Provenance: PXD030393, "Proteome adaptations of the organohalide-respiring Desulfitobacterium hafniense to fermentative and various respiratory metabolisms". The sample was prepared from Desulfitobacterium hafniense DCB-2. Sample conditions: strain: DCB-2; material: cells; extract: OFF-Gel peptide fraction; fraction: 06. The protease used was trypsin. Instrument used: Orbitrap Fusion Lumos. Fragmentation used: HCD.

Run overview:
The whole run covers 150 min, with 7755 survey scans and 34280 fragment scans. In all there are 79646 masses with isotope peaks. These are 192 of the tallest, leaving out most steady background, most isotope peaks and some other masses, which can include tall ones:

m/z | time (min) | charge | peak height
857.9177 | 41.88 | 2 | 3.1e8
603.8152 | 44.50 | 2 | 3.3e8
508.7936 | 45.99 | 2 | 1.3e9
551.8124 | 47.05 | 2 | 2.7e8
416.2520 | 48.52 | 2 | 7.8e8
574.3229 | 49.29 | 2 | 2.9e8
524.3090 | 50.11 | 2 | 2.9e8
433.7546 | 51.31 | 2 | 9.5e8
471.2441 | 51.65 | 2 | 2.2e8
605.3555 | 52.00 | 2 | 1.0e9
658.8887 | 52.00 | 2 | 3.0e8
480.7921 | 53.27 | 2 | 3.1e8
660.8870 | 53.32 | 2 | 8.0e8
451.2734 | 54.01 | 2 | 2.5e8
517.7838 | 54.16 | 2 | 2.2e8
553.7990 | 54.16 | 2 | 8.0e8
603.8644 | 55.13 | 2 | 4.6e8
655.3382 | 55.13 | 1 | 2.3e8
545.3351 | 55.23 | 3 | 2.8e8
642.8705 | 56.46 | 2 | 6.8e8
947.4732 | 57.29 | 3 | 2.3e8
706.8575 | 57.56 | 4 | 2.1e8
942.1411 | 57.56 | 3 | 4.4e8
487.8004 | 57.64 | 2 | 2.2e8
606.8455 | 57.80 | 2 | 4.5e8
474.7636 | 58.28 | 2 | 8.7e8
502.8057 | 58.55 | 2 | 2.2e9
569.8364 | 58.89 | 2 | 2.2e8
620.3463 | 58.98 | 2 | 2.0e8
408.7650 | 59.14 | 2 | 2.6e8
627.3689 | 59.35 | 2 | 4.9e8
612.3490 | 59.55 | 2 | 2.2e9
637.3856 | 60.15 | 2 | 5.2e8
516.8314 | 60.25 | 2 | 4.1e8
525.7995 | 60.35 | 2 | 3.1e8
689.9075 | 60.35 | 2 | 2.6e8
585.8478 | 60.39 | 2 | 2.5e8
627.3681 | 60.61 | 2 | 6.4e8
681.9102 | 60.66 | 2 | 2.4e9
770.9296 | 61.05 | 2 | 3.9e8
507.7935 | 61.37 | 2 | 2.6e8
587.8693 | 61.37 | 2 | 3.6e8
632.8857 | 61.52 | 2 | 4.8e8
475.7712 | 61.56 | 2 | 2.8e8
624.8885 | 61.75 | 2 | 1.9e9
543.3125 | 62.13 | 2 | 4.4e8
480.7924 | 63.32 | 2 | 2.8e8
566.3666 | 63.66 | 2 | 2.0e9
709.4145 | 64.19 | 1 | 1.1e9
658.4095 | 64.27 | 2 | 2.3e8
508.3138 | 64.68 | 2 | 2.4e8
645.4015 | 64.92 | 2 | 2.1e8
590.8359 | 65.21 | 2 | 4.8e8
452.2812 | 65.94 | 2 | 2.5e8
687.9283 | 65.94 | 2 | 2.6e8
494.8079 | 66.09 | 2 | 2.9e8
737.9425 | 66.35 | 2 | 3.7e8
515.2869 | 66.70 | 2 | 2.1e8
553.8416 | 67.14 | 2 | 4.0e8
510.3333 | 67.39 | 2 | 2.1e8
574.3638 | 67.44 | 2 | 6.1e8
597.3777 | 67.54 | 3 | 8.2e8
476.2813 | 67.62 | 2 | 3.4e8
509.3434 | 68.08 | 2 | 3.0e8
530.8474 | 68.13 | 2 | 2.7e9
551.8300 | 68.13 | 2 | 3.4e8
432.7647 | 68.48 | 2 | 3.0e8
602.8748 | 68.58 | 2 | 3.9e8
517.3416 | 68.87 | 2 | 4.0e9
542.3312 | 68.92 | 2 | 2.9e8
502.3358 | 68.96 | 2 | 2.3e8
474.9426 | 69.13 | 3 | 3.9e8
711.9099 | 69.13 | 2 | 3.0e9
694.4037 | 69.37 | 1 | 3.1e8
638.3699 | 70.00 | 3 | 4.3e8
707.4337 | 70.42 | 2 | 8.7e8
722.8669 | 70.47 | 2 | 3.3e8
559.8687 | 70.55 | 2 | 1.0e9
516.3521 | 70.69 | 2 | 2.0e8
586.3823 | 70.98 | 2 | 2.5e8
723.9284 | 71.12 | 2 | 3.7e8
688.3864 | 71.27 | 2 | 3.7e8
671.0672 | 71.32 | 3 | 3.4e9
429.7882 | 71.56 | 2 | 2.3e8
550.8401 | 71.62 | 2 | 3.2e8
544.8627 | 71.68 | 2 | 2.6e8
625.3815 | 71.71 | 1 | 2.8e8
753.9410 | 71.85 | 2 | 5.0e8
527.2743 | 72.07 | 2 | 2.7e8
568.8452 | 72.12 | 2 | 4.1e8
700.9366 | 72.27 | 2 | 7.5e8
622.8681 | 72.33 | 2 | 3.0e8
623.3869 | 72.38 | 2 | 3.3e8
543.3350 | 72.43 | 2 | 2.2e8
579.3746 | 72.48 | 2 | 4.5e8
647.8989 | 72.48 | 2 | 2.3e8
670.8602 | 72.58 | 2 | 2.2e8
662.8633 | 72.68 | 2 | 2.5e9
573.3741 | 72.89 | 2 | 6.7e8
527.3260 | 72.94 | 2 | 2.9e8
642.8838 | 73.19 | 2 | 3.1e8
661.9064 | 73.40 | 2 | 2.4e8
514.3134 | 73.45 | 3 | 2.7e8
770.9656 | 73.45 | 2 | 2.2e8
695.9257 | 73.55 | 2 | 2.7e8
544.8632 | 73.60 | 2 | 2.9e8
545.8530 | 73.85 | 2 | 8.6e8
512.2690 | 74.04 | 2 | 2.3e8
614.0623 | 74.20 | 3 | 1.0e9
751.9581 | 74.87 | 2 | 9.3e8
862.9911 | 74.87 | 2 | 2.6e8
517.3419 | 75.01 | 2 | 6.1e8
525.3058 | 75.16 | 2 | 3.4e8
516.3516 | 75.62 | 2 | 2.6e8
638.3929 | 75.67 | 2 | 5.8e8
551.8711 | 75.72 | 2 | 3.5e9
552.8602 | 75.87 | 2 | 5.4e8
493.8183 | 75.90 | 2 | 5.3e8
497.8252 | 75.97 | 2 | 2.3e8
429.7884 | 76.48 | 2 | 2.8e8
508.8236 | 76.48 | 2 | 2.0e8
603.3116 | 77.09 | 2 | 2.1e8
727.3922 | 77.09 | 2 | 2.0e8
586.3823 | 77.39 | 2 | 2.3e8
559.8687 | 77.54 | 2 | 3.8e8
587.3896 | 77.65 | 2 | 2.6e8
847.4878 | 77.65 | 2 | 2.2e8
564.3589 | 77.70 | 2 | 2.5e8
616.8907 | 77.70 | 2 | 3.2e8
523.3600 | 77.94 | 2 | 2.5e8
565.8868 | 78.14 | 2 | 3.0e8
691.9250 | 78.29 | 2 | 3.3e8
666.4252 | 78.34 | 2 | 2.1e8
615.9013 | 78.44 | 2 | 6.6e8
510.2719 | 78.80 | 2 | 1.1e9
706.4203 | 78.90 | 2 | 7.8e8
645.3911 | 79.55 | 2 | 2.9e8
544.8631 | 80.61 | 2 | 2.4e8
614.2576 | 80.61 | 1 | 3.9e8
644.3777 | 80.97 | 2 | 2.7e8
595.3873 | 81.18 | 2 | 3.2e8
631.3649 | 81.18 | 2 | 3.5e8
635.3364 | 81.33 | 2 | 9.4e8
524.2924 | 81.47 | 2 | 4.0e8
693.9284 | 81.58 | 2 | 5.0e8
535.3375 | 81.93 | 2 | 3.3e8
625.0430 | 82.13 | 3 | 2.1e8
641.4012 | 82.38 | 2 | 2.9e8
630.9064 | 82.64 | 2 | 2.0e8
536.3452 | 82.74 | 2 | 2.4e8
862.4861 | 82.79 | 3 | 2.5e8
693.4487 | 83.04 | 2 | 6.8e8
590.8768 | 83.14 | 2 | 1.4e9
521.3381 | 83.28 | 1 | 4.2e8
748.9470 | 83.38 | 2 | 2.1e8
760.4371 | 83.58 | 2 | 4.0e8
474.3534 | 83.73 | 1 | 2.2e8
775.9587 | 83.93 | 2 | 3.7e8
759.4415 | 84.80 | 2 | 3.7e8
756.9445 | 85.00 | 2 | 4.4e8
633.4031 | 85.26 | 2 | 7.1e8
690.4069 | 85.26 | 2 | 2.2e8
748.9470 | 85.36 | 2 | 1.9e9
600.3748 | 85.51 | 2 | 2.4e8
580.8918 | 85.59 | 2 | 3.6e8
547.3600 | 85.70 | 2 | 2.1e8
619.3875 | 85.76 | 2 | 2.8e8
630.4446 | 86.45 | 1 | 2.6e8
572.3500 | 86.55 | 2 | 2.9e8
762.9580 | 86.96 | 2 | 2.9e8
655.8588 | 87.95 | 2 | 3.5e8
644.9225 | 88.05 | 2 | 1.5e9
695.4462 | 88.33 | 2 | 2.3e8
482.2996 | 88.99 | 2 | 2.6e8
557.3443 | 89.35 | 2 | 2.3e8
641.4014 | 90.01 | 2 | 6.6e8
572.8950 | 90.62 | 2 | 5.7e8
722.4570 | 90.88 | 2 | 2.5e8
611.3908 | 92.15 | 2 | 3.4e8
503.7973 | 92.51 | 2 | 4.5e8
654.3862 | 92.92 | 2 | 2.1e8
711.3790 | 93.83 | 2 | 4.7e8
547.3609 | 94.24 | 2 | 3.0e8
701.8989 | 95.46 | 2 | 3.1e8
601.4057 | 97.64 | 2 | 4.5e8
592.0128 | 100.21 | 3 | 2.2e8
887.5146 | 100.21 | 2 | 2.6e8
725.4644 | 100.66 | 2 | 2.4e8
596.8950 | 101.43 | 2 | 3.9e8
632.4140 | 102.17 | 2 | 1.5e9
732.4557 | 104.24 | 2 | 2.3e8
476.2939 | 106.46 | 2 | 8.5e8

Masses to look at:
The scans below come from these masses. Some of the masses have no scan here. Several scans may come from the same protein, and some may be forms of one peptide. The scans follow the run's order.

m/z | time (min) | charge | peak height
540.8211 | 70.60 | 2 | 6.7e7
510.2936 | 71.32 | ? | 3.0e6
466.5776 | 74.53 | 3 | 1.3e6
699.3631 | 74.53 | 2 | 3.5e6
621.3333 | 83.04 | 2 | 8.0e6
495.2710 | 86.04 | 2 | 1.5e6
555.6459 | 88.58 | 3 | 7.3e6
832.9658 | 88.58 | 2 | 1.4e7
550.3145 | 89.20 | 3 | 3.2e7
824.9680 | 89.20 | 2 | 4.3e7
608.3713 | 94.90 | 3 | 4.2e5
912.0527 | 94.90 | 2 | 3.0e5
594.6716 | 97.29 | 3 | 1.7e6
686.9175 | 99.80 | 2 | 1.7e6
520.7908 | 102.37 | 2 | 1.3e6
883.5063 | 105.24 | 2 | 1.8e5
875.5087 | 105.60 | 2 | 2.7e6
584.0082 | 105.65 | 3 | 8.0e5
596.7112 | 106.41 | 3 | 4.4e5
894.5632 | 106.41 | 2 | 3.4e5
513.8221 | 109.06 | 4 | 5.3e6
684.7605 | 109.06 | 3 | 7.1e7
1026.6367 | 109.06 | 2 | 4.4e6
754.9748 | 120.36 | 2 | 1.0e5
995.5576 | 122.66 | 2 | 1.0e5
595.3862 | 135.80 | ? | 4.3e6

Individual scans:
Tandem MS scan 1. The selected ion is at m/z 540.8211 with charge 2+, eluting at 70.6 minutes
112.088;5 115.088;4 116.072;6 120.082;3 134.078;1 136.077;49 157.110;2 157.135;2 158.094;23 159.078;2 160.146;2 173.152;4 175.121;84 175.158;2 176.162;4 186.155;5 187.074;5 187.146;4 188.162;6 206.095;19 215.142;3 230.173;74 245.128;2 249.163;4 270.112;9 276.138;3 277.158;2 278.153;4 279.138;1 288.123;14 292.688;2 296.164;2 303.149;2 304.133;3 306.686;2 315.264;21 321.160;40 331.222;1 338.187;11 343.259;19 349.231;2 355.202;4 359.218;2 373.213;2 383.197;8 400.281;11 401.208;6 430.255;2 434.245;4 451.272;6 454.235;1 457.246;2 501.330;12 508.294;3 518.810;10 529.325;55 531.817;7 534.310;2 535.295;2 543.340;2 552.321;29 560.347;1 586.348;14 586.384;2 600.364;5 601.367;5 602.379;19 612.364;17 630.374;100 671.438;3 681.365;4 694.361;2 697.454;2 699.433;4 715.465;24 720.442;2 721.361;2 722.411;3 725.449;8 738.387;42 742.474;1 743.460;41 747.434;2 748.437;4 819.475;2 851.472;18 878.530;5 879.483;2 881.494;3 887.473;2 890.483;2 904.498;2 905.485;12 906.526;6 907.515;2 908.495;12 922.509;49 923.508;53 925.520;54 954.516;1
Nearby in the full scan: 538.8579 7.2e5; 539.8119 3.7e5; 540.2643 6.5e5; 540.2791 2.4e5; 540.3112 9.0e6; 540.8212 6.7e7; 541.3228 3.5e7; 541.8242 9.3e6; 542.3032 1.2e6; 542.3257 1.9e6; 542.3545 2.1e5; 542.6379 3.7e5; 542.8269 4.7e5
Hits:
#1 [TMT6plex]-IGETIYR 0.99
Matched peaks: [(112.088, "immonium R-NH3"), (136.077, "immonium Y"), (157.110, "y1-H2O"), (158.094, "y1-NH3"), (159.078, "internal-GE-CO"), (175.121, "y1"), (187.074, "internal-GE"), (187.146, "internal-TI-CO"), (215.142, "internal-TI"), (230.173, "cleaved tag"), (249.163, "internal-IY-CO"), (270.112, "internal-GET-H2O"), (277.158, "internal-IY"), (288.123, "internal-GET"), (315.264, "a1"), (321.160, "y2-NH3"), (338.187, "y2"), (343.259, "b1"), (400.281, "b2"), (401.208, "internal-GETI"), (434.245, "y3-NH3"), (451.272, "y3"), (501.330, "a3"), (529.325, "b3"), (531.817, "precursor-H2O^2"), (534.310, "y4-H2O"), (535.295, "y4-NH3"), (552.321, "y4"), (602.379, "a4"), (612.364, "b4-H2O"), (630.374, "b4"), (681.365, "y5"), (715.465, "a5"), (721.361, "y6-NH3"), (725.449, "b5-H2O"), (738.387, "y6"), (743.460, "b5"), (878.530, "a6"), (906.526, "b6")]

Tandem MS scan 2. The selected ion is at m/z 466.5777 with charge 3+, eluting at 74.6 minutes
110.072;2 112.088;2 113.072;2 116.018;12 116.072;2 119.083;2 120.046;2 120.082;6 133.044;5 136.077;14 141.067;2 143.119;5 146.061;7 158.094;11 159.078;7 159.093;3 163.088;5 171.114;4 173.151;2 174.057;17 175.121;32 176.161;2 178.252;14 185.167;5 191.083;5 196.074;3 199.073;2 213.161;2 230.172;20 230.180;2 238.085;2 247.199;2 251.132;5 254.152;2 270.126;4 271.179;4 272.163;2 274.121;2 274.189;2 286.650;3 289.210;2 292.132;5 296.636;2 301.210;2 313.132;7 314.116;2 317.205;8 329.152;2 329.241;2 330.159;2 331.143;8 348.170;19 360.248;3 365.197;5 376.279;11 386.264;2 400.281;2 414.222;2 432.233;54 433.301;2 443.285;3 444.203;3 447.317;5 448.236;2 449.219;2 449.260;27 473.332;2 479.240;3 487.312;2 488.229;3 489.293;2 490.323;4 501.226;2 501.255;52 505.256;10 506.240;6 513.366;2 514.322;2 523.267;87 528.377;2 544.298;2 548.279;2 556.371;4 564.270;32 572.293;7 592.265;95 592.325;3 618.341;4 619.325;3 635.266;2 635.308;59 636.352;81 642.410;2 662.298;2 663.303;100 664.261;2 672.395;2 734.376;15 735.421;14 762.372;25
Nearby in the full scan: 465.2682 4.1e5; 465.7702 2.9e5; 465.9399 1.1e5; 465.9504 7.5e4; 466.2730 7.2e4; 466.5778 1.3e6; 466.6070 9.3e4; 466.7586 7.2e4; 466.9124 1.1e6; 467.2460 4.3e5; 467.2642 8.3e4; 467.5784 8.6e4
Hits:
#1 [TMT6plex]-SDC[Carbamidomethyl]AVIGTW[Trp->Kynurenin]R 0.90
Matched peaks: [(112.088, "immonium R-NH3"), (133.044, "immonium C(cam)"), (141.067, "internal-GT-H2O"), (143.119, "internal-AV-CO"), (158.094, "y1-NH3"), (159.078, "internal-GT"), (159.093, "immonium W"), (171.114, "internal-AV"), (175.121, "y1"), (185.167, "internal-VI-CO"), (213.161, "internal-VI"), (230.172, "cleaved tag"), (254.152, "internal-IGT-H2O"), (272.163, "internal-IGT"), (274.121, "internal-TW[Trp->Kynurenin]-H2O"), (289.210, "a1"), (292.132, "internal-TW[Trp->Kynurenin]"), (317.205, "b1"), (348.170, "y2-NH3"), (365.197, "y2"), (414.222, "b2-H2O"), (432.233, "b2"), (448.236, "y3-H2O"), (449.219, "y3-NH3"), (505.256, "y4-H2O"), (506.240, "y4-NH3"), (523.267, "y4"), (564.270, "a3"), (592.265, "b3"), (618.341, "y5-H2O"), (619.325, "y5-NH3"), (635.308, "a4"), (636.352, "y5"), (663.303, "b4"), (734.376, "a5"), (735.421, "y6"), (762.372, "b5")]

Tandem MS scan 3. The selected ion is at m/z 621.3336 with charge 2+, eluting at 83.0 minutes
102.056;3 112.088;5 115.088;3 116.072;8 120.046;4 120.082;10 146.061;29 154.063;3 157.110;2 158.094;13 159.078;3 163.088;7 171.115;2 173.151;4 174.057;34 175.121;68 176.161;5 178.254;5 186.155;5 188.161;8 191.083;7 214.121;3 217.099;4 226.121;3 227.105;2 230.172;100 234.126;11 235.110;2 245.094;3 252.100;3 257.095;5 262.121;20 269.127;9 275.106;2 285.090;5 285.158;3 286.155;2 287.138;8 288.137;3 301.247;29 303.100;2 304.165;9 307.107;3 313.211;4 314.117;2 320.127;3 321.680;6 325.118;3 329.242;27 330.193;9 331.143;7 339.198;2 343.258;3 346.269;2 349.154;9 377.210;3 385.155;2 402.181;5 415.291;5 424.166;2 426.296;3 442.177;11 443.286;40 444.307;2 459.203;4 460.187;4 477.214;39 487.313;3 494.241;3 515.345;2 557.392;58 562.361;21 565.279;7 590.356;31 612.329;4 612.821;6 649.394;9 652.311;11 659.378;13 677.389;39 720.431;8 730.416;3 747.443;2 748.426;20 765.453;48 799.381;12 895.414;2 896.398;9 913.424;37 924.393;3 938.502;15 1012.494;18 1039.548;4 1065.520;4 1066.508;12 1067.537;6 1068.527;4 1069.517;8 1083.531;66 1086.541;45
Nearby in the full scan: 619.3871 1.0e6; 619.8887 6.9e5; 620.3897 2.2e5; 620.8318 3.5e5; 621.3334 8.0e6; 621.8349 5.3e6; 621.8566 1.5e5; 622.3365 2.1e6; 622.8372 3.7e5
Hits:
#1 [TMT6plex]-VNFSAW[Trp->Kynurenin]ER 0.90
Matched peaks: [(102.056, "immonium E"), (112.088, "immonium R-NH3"), (120.082, "immonium F"), (157.110, "y1-H2O"), (158.094, "y1-NH3"), (159.078, "internal-SA"), (175.121, "y1"), (217.099, "internal-FS-H2O"), (230.172, "cleaved tag"), (234.126, "internal-NF-CO"), (235.110, "internal-FS"), (262.121, "internal-NF"), (286.155, "y2-H2O"), (287.138, "y2-NH3"), (301.247, "a1"), (304.165, "y2"), (320.127, "internal-W[Trp->Kynurenin]E"), (329.242, "b1"), (331.143, "internal-NFS-H2O"), (349.154, "internal-NFS"), (415.291, "a2"), (443.286, "b2"), (477.214, "y3-NH3"), (494.241, "y3"), (562.361, "a3"), (565.279, "y4"), (590.356, "b3"), (612.329, "precursor-H2O^2"), (612.821, "precursor-NH3^2"), (649.394, "a4"), (652.311, "y5"), (659.378, "b4-H2O"), (677.389, "b4"), (720.431, "a5"), (730.416, "b5-H2O"), (748.426, "b5"), (799.381, "y6"), (895.414, "y7-H2O"), (896.398, "y7-NH3"), (913.424, "y7"), (938.502, "b6"), (1039.548, "a7"), (1067.537, "b7")]

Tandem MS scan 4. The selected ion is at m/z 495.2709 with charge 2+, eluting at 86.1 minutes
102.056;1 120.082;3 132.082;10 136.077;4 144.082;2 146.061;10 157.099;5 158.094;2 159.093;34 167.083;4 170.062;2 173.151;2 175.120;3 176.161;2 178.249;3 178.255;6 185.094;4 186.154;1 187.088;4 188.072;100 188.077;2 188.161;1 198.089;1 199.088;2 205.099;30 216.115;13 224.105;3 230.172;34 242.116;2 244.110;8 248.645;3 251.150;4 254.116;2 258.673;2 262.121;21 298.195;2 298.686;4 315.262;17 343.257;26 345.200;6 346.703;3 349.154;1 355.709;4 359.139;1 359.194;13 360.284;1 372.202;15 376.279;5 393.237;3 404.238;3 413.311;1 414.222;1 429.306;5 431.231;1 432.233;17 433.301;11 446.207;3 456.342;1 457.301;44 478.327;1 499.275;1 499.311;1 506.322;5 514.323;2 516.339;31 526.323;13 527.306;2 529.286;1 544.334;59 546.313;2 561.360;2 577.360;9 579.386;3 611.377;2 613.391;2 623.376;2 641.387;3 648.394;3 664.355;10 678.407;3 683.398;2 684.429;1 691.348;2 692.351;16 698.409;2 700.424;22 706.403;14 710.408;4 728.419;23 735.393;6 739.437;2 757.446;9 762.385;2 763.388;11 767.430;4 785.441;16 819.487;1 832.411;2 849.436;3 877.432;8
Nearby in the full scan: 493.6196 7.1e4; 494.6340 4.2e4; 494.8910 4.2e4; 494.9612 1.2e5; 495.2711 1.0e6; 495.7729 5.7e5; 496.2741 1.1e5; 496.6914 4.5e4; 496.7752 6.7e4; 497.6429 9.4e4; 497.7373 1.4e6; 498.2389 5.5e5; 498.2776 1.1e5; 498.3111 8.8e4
Hits:
#1 [TMT6plex]-INSPSGW 0.99
Matched peaks: [(157.099, "internal-SP-CO"), (159.093, "immonium W"), (167.083, "internal-SP-H2O"), (185.094, "internal-SP"), (187.088, "y1-H2O"), (205.099, "y1"), (224.105, "internal-PSG-H2O"), (230.172, "cleaved tag"), (242.116, "internal-PSG"), (244.110, "y2-H2O"), (262.121, "y2"), (315.262, "a1"), (343.257, "b1"), (349.154, "y3"), (429.306, "a2"), (446.207, "y4"), (457.301, "b2"), (516.339, "a3"), (526.323, "b3-H2O"), (527.306, "b3-NH3"), (544.334, "b3"), (613.391, "a4"), (623.376, "b4-H2O"), (641.387, "b4"), (700.424, "a5"), (710.408, "b5-H2O"), (728.419, "b5"), (757.446, "a6"), (767.430, "b6-H2O"), (785.441, "b6")]

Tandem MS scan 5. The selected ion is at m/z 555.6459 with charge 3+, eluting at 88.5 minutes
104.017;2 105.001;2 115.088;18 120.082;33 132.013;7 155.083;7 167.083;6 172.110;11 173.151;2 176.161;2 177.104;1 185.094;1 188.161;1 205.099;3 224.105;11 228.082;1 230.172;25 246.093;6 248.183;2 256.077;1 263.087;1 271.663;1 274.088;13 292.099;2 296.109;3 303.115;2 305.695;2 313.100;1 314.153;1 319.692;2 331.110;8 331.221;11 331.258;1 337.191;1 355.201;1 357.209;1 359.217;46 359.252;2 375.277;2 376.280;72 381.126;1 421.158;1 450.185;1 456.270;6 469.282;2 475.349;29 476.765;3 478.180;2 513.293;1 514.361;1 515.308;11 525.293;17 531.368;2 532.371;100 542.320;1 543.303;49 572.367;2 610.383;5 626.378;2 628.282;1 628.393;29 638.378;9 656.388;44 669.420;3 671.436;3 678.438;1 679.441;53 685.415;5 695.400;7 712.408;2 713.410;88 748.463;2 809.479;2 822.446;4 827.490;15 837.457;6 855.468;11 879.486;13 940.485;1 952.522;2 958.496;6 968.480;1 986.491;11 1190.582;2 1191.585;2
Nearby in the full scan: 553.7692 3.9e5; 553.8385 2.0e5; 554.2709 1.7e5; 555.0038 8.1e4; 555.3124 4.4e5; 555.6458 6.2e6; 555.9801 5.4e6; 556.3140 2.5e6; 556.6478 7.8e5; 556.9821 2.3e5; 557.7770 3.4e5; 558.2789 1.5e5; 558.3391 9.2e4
Hits:
#1 [TMT6plex]-EPSLGP[Oxidation]C[Carbamidomethyl]FGVK[TMT6plex] 0.90
Matched peaks: [(120.082, "immonium F"), (167.083, "internal-PS-H2O"), (177.104, "internal-FG-CO"), (185.094, "internal-PS"), (205.099, "internal-FG"), (230.172, "cleaved tag"), (246.093, "internal-P[Oxidation]C[Carbamidomethyl]-CO"), (274.088, "internal-P[Oxidation]C[Carbamidomethyl]"), (331.110, "internal-GP[Oxidation]C[Carbamidomethyl]"), (331.221, "a1"), (355.201, "internal-PSLG"), (359.217, "b1"), (359.252, "y1-NH3"), (376.280, "y1"), (421.158, "internal-P[Oxidation]C[Carbamidomethyl]F"), (456.270, "b2"), (475.349, "y2"), (476.765, "y6^2"), (478.180, "internal-GP[Oxidation]C[Carbamidomethyl]F"), (514.361, "y3-H2O"), (515.308, "a3"), (525.293, "b3-H2O"), (532.371, "y3"), (543.303, "b3"), (628.282, "internal-PSLGP[Oxidation]C[Carbamidomethyl]"), (628.393, "a4"), (638.378, "b4-H2O"), (656.388, "b4"), (679.441, "y4"), (685.415, "a5"), (695.400, "b5-H2O"), (713.410, "b5"), (822.446, "y5-NH3"), (952.522, "y6"), (958.496, "a7"), (968.480, "b7-H2O"), (986.491, "b7"), (1190.582, "b9"), (1191.585, "b9 iso1")]

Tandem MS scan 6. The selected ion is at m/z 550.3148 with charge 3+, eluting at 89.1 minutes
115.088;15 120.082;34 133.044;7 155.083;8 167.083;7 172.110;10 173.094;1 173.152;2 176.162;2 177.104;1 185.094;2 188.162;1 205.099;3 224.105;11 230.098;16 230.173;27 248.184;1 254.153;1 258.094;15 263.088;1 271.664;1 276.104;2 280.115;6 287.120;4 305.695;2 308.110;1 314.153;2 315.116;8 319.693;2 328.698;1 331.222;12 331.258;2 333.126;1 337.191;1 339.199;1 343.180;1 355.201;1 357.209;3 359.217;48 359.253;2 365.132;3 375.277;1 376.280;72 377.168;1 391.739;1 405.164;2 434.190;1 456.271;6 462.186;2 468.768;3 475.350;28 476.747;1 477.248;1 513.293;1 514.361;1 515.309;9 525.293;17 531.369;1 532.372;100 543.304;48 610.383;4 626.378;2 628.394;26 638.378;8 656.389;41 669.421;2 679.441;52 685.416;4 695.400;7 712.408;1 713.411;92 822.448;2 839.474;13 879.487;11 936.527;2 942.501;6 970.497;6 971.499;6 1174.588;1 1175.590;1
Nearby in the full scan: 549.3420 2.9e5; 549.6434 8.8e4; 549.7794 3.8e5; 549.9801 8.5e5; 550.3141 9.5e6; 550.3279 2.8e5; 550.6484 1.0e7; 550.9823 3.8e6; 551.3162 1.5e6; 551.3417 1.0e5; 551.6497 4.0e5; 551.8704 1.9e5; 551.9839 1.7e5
Relative to scan 5, this peptide measures about 15.99 Da lighter. Recurring here: that scan's b2, b3, b4, b5, y1, y2, y3 and y4. Shifted by that mass, divided by the ion's charge: scan 5's b7 to 970.497, b9 to 1174.588, y6 to 936.527, y6^2 to 468.768.
Hits:
#1 [TMT6plex]-EPSLGPC[Carbamidomethyl]FGVK[TMT6plex] 0.99
Matched peaks: [(120.082, "immonium F"), (133.044, "immonium C(cam)"), (155.083, "internal-GP"), (167.083, "internal-PS-H2O"), (177.104, "internal-FG-CO"), (185.094, "internal-PS"), (205.099, "internal-FG"), (230.098, "internal-PC[Carbamidomethyl]-CO"), (230.173, "cleaved tag"), (258.094, "internal-PC[Carbamidomethyl]"), (280.115, "internal-C[Carbamidomethyl]F-CO"), (308.110, "internal-C[Carbamidomethyl]F"), (315.116, "internal-GPC[Carbamidomethyl]"), (331.222, "a1"), (355.201, "internal-PSLG"), (359.217, "b1"), (359.253, "y1-NH3"), (365.132, "internal-C[Carbamidomethyl]FG"), (376.280, "y1"), (405.164, "internal-PC[Carbamidomethyl]F"), (456.271, "b2"), (462.186, "internal-GPC[Carbamidomethyl]F"), (468.768, "y6^2"), (475.350, "y2"), (514.361, "y3-H2O"), (515.309, "a3"), (525.293, "b3-H2O"), (532.372, "y3"), (543.304, "b3"), (628.394, "a4"), (638.378, "b4-H2O"), (656.389, "b4"), (679.441, "y4"), (685.416, "a5"), (695.400, "b5-H2O"), (713.411, "b5"), (822.448, "y5-NH3"), (839.474, "y5"), (936.527, "y6"), (942.501, "a7"), (970.497, "b7"), (971.499, "b7 iso1"), (1174.588, "b9"), (1175.590, "b9 iso1")]

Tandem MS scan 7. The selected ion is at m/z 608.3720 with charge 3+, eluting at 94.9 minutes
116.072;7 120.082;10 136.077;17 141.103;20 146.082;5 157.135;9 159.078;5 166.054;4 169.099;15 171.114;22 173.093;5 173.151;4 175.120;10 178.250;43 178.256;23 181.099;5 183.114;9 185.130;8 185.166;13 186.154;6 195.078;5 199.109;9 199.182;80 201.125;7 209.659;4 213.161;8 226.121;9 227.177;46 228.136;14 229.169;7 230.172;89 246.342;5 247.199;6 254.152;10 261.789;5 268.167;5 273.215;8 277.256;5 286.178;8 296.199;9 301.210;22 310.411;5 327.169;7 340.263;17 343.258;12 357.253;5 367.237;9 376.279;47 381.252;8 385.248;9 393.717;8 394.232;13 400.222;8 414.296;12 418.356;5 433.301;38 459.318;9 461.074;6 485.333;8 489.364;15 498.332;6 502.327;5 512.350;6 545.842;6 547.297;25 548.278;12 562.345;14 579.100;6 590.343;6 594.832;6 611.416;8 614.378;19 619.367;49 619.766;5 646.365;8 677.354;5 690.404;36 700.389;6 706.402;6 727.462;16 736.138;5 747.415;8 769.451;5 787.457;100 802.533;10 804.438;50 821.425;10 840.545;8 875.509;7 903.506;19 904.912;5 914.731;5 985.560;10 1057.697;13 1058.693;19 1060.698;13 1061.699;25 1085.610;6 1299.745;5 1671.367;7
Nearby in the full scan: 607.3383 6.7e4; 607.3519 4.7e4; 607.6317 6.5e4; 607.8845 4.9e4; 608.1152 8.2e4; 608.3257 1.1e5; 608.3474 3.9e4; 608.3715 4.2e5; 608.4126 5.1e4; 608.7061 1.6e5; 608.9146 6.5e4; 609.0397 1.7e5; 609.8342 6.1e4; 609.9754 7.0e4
Hits:
#1 LILVTAINPTPAGEGK[TMT6plex] 0.99
Matched peaks: [(199.182, "a2"), (226.121, "internal-PAG"), (227.177, "b2"), (230.172, "cleaved tag"), (268.167, "internal-TAI-H2O"), (286.178, "internal-TAI"), (327.169, "internal-TPAG"), (340.263, "b3"), (376.279, "y1"), (385.248, "internal-LVTA"), (394.232, "y6^2"), (400.222, "internal-TAIN"), (433.301, "y2"), (562.345, "y3"), (611.416, "b6"), (619.367, "y4"), (690.404, "y5"), (769.451, "y6-H2O"), (787.457, "y6"), (985.560, "y8")]

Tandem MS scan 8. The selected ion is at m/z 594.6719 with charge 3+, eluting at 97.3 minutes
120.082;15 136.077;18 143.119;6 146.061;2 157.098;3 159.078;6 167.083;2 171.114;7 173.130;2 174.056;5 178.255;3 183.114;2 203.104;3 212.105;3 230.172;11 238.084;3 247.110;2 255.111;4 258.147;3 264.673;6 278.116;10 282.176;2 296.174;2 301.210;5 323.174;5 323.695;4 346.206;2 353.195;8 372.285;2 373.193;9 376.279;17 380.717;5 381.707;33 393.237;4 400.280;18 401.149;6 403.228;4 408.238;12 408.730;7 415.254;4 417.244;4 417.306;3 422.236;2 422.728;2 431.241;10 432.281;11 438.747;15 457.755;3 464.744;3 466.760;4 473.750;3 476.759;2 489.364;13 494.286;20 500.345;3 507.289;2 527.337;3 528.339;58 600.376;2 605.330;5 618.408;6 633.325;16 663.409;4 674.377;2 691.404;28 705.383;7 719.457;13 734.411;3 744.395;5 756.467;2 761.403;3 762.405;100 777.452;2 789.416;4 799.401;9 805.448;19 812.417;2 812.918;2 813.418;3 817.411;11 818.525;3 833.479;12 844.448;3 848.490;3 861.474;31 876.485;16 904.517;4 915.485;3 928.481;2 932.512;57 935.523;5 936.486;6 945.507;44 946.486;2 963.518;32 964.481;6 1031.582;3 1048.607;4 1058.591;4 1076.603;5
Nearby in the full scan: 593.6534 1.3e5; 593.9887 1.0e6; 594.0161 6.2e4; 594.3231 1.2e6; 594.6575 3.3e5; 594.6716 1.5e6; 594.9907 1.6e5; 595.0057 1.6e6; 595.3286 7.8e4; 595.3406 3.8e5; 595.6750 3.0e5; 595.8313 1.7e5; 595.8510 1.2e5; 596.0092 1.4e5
Hits:
#1 [TMT6plex]-GQW[Dioxidation]PSFVTEIK[TMT6plex] 0.40
#2 anything else 0.60
Matched peaks: [(120.082, "immonium F"), (230.172, "cleaved tag"), (376.279, "y1"), (415.254, "b2"), (489.364, "y2"), (605.330, "a3"), (618.408, "y3"), (633.325, "b3"), (719.457, "y4"), (789.416, "a5"), (799.401, "b5-H2O"), (817.411, "b5"), (818.525, "y5"), (936.486, "a6"), (964.481, "b6")]

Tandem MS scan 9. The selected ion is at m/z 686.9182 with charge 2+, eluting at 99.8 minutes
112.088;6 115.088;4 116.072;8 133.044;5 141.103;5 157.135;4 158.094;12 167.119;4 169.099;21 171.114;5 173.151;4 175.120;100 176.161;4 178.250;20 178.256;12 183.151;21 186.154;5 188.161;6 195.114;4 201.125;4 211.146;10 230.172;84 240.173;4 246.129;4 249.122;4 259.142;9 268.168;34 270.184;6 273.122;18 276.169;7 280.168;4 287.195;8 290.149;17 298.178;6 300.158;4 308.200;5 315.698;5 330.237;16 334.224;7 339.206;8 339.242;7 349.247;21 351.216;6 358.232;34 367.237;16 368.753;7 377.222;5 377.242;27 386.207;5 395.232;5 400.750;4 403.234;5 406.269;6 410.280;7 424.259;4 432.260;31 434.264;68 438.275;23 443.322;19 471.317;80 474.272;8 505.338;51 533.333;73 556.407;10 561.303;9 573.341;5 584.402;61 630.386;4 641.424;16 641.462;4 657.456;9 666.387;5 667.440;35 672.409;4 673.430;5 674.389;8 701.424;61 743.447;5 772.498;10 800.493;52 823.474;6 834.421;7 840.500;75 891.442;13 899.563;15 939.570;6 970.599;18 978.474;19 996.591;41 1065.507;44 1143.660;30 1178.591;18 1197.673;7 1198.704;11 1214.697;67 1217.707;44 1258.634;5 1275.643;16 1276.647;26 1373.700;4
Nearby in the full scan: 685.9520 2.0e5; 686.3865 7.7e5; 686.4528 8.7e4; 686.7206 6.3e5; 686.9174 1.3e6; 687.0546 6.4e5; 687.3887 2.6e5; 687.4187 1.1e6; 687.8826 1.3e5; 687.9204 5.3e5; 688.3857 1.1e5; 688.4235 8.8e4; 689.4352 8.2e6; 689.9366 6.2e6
Hits:
#1 [TMT6plex]-FGVPAVVAIN[Deamidated]R 0.99
Matched peaks: [(112.088, "immonium R-NH3"), (158.094, "y1-NH3"), (175.120, "y1"), (230.172, "cleaved tag"), (268.168, "internal-VPA"), (270.184, "internal-AVV"), (273.122, "y2-NH3"), (290.149, "y2"), (300.158, "internal-AIN[Deamidated]"), (349.247, "a1"), (367.237, "internal-VPAV"), (377.242, "b1"), (386.207, "y3-NH3"), (403.234, "y3"), (406.269, "a2"), (434.264, "b2"), (438.275, "internal-PAVVA"), (474.272, "y4"), (505.338, "a3"), (533.333, "b3"), (573.341, "y5"), (630.386, "b4"), (672.409, "y6"), (673.430, "a5"), (701.424, "b5"), (743.447, "y7"), (772.498, "a6"), (800.493, "b6"), (823.474, "y8-NH3"), (840.500, "y8"), (899.563, "b7"), (939.570, "y9"), (970.599, "b8"), (996.591, "y10"), (1198.704, "b10")]

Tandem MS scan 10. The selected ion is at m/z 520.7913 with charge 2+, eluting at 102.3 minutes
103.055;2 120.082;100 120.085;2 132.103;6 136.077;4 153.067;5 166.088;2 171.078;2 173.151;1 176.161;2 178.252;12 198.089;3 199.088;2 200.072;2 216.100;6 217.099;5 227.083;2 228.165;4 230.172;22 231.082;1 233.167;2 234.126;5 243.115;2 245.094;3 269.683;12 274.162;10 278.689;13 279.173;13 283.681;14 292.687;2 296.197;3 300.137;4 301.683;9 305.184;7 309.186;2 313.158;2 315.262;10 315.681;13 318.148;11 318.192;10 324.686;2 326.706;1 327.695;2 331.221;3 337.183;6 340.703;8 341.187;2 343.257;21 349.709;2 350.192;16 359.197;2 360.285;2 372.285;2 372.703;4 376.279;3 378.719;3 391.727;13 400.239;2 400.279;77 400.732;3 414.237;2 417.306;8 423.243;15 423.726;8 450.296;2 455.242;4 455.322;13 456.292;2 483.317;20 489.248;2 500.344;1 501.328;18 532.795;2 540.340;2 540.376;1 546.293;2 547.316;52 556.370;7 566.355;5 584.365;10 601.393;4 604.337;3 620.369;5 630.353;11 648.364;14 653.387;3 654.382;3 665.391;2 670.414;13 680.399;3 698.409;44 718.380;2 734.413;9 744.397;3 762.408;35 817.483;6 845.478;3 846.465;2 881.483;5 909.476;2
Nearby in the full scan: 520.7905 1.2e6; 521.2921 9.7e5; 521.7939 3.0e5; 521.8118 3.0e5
Hits:
#1 [TMT6plex]-LGM[Oxidation]TNFL 0.99
Matched peaks: [(120.082, "immonium F"), (132.103, "y1"), (198.089, "internal-TN-H2O"), (216.100, "internal-TN"), (230.172, "cleaved tag"), (279.173, "y2"), (315.262, "a1"), (343.257, "b1"), (372.285, "a2"), (400.279, "b2"), (483.317, "b3-CH4SO"), (547.316, "b3"), (584.365, "b4-CH4SO"), (620.369, "a4"), (630.353, "b4-H2O"), (648.364, "b4"), (698.409, "b5-CH4SO"), (734.413, "a5"), (744.397, "b5-H2O"), (762.408, "b5"), (845.478, "b6-CH4SO"), (881.483, "a6"), (909.476, "b6")]

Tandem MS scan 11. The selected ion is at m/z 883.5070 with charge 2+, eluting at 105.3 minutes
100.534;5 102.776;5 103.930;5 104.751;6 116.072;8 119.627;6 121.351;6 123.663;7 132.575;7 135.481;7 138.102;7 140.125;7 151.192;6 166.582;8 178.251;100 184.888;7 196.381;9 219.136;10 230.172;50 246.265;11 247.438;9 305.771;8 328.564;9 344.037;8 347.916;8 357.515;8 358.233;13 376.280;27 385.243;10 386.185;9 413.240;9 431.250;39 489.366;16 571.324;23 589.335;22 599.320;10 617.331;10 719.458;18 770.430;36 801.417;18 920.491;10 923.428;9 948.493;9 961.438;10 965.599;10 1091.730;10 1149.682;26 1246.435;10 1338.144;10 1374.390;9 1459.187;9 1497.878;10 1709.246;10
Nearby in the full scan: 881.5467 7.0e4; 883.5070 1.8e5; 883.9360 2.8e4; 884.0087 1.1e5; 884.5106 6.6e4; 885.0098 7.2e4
Hits: no peptide assigned

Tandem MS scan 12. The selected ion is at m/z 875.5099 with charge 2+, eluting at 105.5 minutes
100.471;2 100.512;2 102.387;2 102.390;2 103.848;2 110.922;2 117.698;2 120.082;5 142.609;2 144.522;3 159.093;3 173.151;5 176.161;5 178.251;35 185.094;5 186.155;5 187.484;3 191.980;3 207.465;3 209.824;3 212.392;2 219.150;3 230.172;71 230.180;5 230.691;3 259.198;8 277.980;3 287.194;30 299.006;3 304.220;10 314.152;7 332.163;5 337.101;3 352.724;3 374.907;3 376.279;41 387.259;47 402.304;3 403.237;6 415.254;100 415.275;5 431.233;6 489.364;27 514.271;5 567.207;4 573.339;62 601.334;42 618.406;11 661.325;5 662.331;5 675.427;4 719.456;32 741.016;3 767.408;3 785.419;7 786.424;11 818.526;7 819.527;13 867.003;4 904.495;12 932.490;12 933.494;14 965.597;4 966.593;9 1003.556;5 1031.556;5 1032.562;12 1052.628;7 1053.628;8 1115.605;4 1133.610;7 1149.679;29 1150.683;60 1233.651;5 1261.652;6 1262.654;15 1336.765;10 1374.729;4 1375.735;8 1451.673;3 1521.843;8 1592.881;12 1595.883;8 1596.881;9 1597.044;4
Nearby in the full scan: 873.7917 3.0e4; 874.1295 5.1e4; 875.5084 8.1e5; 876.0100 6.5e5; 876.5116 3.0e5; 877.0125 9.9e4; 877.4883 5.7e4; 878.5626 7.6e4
Hits:
#1 [TMT6plex]-GQWPSFVTEIK[TMT6plex] 0.99
Matched peaks: [(120.082, "immonium F"), (159.093, "immonium W"), (185.094, "internal-PS"), (230.172, "cleaved tag"), (259.198, "a1"), (287.194, "b1"), (314.152, "internal-PSF-H2O"), (332.163, "internal-PSF"), (376.279, "y1"), (387.259, "a2"), (415.254, "b2"), (431.233, "internal-PSFV"), (489.364, "y2"), (573.339, "a3"), (601.334, "b3"), (618.406, "y3"), (661.325, "internal-PSFVTE"), (719.456, "y4"), (767.408, "b5-H2O"), (785.419, "b5"), (818.526, "y5"), (904.495, "a6"), (932.490, "b6"), (965.597, "y6"), (1031.556, "b7"), (1052.628, "y7"), (1053.628, "y7 iso1"), (1149.679, "y8"), (1233.651, "a9"), (1261.652, "b9"), (1374.729, "b10")]

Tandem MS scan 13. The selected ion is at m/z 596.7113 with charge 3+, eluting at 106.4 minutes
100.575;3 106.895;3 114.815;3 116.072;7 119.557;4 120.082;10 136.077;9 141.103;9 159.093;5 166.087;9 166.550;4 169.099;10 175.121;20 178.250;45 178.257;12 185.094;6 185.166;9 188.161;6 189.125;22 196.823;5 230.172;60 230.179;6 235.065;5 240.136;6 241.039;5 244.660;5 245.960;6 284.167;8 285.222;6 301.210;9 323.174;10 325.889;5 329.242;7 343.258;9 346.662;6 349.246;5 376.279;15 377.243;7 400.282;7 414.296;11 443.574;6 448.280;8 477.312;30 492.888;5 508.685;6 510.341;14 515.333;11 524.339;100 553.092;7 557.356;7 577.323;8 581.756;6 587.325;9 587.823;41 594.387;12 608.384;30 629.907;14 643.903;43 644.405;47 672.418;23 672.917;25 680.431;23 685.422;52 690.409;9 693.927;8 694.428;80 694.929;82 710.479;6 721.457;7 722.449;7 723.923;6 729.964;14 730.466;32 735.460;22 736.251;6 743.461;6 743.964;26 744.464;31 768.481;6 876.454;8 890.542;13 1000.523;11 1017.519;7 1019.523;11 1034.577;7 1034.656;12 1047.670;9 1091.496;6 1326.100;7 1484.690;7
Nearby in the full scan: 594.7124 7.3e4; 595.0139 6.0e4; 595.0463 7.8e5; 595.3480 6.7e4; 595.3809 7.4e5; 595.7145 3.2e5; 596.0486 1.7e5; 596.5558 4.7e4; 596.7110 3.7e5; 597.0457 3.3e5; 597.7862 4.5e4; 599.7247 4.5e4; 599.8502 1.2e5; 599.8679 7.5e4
Hits:
#1 [TMT6plex]-FAELK[TMT6plex]PAATVIVA 0.99
Matched peaks: [(120.082, "immonium F"), (189.125, "y2"), (230.172, "cleaved tag"), (240.136, "internal-PAA"), (349.246, "a1"), (377.243, "b1"), (448.280, "b2"), (515.333, "b5-H2O^2"), (524.339, "b5^2"), (577.323, "b3"), (608.384, "b7^2"), (643.903, "b8^2"), (644.405, "y7"), (685.422, "b9-H2O^2"), (690.409, "b4"), (694.428, "b9^2"), (694.929, "b9^2 iso1"), (743.964, "b10^2"), (744.464, "b10^2 iso1"), (1047.670, "b5")]

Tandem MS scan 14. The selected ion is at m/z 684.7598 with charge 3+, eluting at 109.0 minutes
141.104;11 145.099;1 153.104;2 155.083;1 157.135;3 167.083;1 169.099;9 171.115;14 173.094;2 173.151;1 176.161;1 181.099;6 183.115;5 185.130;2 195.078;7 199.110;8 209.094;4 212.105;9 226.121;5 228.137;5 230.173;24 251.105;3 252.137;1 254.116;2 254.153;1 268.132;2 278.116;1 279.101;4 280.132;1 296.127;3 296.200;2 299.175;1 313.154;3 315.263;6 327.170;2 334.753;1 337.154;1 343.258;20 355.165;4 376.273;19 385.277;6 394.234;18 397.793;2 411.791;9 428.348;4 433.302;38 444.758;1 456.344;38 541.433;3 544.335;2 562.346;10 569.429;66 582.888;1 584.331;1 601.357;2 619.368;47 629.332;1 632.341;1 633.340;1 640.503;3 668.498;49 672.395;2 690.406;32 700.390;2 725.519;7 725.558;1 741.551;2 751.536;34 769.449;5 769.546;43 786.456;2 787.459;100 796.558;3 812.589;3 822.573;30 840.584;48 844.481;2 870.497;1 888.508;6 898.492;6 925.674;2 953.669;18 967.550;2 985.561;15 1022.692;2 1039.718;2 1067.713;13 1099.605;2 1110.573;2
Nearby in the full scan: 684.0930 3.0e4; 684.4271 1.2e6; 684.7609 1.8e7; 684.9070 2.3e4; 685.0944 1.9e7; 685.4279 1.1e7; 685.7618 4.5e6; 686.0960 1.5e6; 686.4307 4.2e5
Against scan 7, the neutral mass is about 229.16 Da heavier. Recurring here: that scan's y2, y3, y4, y5, y6, y6^2 and y8. Moved by the same mass: that scan's b2 to 456.344, b3 to 569.429, b6 to 840.584.
Hits:
#1 [TMT6plex]-LILVTAINPTPAGEGK[TMT6plex] 0.99
Matched peaks: [(141.104, "internal-PA-CO"), (145.099, "internal-TA-CO"), (155.083, "internal-TA-H2O"), (157.135, "internal-AI-CO"), (169.099, "internal-PA"), (171.115, "internal-PT-CO"), (173.094, "internal-TA"), (181.099, "internal-PT-H2O"), (185.130, "internal-AI"), (199.110, "internal-PT"), (212.105, "internal-NP"), (226.121, "internal-PAG"), (228.137, "internal-IN"), (230.173, "cleaved tag"), (299.175, "internal-AIN"), (313.154, "internal-NPT"), (315.263, "a1"), (327.170, "internal-TPAG"), (343.258, "b1"), (355.165, "internal-PAGE"), (394.234, "y6^2"), (428.348, "a2"), (433.302, "y2"), (444.758, "y7^2"), (456.344, "b2"), (541.433, "a3"), (544.335, "y3-H2O"), (562.346, "y3"), (569.429, "b3"), (601.357, "y4-H2O"), (619.368, "y4"), (640.503, "a4"), (668.498, "b4"), (672.395, "y5-H2O"), (690.406, "y5"), (741.551, "a5"), (751.536, "b5-H2O"), (769.449, "y6-H2O"), (769.546, "b5"), (787.459, "y6"), (812.589, "a6"), (822.573, "b6-H2O"), (840.584, "b6"), (870.497, "y7-H2O"), (888.508, "y7"), (925.674, "a7"), (953.669, "b7"), (967.550, "y8-H2O"), (985.561, "y8"), (1039.718, "a8"), (1067.713, "b8"), (1099.605, "y9")]

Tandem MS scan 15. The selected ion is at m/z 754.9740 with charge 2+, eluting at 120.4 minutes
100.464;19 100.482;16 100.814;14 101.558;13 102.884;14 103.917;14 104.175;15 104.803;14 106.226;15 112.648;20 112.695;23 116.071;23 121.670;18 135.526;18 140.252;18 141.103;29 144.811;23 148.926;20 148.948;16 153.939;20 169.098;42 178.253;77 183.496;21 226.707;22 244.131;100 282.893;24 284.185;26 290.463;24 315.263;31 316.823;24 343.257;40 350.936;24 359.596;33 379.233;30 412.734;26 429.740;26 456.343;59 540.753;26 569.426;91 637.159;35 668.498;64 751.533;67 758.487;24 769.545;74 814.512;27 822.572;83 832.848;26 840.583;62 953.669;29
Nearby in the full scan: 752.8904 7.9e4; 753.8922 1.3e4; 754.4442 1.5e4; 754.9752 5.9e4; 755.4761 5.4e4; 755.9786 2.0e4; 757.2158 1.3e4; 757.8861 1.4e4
Against scan 14, this peptide measures about 543.32 Da lighter. Recurring here: scan 14's b1, b2, b3, b4, b5, b6 and b7. Shifted by that mass: scan 14's y6 to 244.131 (y3 here).
Hits:
#1 [TMT6plex]-LILVTAINPTPAG 0.99
Matched peaks: [(141.103, "internal-PA-CO"), (169.098, "internal-PA"), (244.131, "y3"), (315.263, "a1"), (343.257, "b1"), (456.343, "b2"), (569.426, "b3"), (668.498, "b4"), (751.533, "b5-H2O"), (769.545, "b5"), (822.572, "b6-H2O"), (840.583, "b6"), (953.669, "b7")]

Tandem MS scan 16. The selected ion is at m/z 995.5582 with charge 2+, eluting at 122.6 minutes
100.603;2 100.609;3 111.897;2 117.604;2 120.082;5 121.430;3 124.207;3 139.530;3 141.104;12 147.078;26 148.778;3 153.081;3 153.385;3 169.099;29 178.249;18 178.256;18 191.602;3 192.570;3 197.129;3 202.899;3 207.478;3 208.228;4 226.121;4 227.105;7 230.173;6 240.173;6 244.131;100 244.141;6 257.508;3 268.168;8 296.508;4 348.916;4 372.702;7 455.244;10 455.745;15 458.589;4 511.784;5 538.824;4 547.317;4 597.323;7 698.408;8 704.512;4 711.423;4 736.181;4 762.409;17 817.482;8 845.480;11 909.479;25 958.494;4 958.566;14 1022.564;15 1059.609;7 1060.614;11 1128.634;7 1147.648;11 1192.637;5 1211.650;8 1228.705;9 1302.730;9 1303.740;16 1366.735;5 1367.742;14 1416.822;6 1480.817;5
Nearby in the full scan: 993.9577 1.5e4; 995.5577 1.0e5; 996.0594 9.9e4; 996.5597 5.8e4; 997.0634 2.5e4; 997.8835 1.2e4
Against scan 10, the neutral mass is about 949.53 Da heavier. Shared peaks include that scan's b3, b5 and b6. Shifted by that mass: scan 10's y2 to 1228.705 (y12 here).
Hits:
#1 [TMT6plex]-LGM[Oxidation]TNFLTSVGLPAVPQ 0.90
Matched peaks: [(120.082, "immonium F"), (147.078, "y1"), (226.121, "y2-H2O"), (227.105, "y2-NH3"), (230.173, "cleaved tag"), (244.131, "y2"), (268.168, "internal-GLP"), (547.317, "b3"), (698.408, "b5-CH4SO"), (762.409, "b5"), (845.480, "b6-CH4SO"), (909.479, "b6"), (958.566, "b7-CH4SO"), (1022.564, "b7"), (1059.609, "b8-CH4SO"), (1192.637, "b9-H2O"), (1228.705, "y12"), (1302.730, "b11-CH4SO"), (1366.735, "b11")]

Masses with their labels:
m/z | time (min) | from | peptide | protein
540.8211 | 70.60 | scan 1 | [TMT6plex]-IGETIYR | Sulfite reductase, dissimilatory-type alpha subunit (B8G0Q1)
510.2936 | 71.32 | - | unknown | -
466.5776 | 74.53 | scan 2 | [TMT6plex]-SDC[Carbamidomethyl]AVIGTW[Trp->Kynurenin]R | Sulfite reductase, dissimilatory-type alpha subunit (B8G0Q1)
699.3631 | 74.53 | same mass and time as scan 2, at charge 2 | [TMT6plex]-SDC[Carbamidomethyl]AVIGTW[Trp->Kynurenin]R | Sulfite reductase, dissimilatory-type alpha subunit (B8G0Q1)
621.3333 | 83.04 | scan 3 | [TMT6plex]-VNFSAW[Trp->Kynurenin]ER | fhs1
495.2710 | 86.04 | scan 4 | [TMT6plex]-INSPSGW | Sulfite reductase, dissimilatory-type alpha subunit (B8G0Q1)
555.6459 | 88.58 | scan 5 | [TMT6plex]-EPSLGP[Oxidation]C[Carbamidomethyl]FGVK[TMT6plex] | fhs1
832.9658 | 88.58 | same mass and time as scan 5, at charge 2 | [TMT6plex]-EPSLGP[Oxidation]C[Carbamidomethyl]FGVK[TMT6plex] | fhs1
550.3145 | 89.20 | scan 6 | [TMT6plex]-EPSLGPC[Carbamidomethyl]FGVK[TMT6plex] | fhs1
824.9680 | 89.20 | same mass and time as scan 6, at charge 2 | [TMT6plex]-EPSLGPC[Carbamidomethyl]FGVK[TMT6plex] | fhs1
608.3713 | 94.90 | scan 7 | LILVTAINPTPAGEGK[TMT6plex] | fhs1 (or a close relative)
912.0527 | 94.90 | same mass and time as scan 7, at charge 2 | LILVTAINPTPAGEGK[TMT6plex] | fhs1 (or a close relative)
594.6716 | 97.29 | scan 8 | [TMT6plex]-GQW[Dioxidation]PSFVTEIK[TMT6plex] (only a guess) | Sulfite reductase, dissimilatory-type alpha subunit (B8G0Q1), if the peptide is right
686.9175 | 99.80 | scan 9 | [TMT6plex]-FGVPAVVAIN[Deamidated]R | fhs1
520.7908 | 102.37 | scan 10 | [TMT6plex]-LGM[Oxidation]TNFL | Sulfite reductase, dissimilatory-type alpha subunit (B8G0Q1)
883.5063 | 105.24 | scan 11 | unknown | -
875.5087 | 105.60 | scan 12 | [TMT6plex]-GQWPSFVTEIK[TMT6plex] | Sulfite reductase, dissimilatory-type alpha subunit (B8G0Q1)
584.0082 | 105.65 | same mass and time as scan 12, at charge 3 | [TMT6plex]-GQWPSFVTEIK[TMT6plex] | Sulfite reductase, dissimilatory-type alpha subunit (B8G0Q1)
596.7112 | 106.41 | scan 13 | [TMT6plex]-FAELK[TMT6plex]PAATVIVA | fhs1
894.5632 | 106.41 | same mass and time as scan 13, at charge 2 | [TMT6plex]-FAELK[TMT6plex]PAATVIVA | fhs1
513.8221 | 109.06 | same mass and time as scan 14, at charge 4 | [TMT6plex]-LILVTAINPTPAGEGK[TMT6plex] | fhs1 (or a close relative)
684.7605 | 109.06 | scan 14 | [TMT6plex]-LILVTAINPTPAGEGK[TMT6plex] | fhs1 (or a close relative)
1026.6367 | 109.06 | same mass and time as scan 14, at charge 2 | [TMT6plex]-LILVTAINPTPAGEGK[TMT6plex] | fhs1 (or a close relative)
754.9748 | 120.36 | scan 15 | [TMT6plex]-LILVTAINPTPAG | fhs1 (or a close relative)
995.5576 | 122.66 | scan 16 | [TMT6plex]-LGM[Oxidation]TNFLTSVGLPAVPQ | Sulfite reductase, dissimilatory-type alpha subunit (B8G0Q1)
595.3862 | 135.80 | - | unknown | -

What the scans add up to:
- Scans 1, 2, 4, 10, 12 and 16: 6 peptides of Sulfite reductase, dissimilatory-type alpha subunit (Dhaf_0252, B8G0Q1). These scans cover residues 15-25, 89-95, 218-227 and 354-377 of its 397 residues. Scan 8 may belong here too.
- Scans 3, 5, 6, 7, 9, 13, 14 and 15: 6 peptides of Formate--tetrahydrofolate ligase 1 (fhs1, Q251P8). These scans cover residues 40-47, 56-71, 95-105, 317-329 and 370-380 of its 556 residues. 2 of the peptides could also come from a close relative.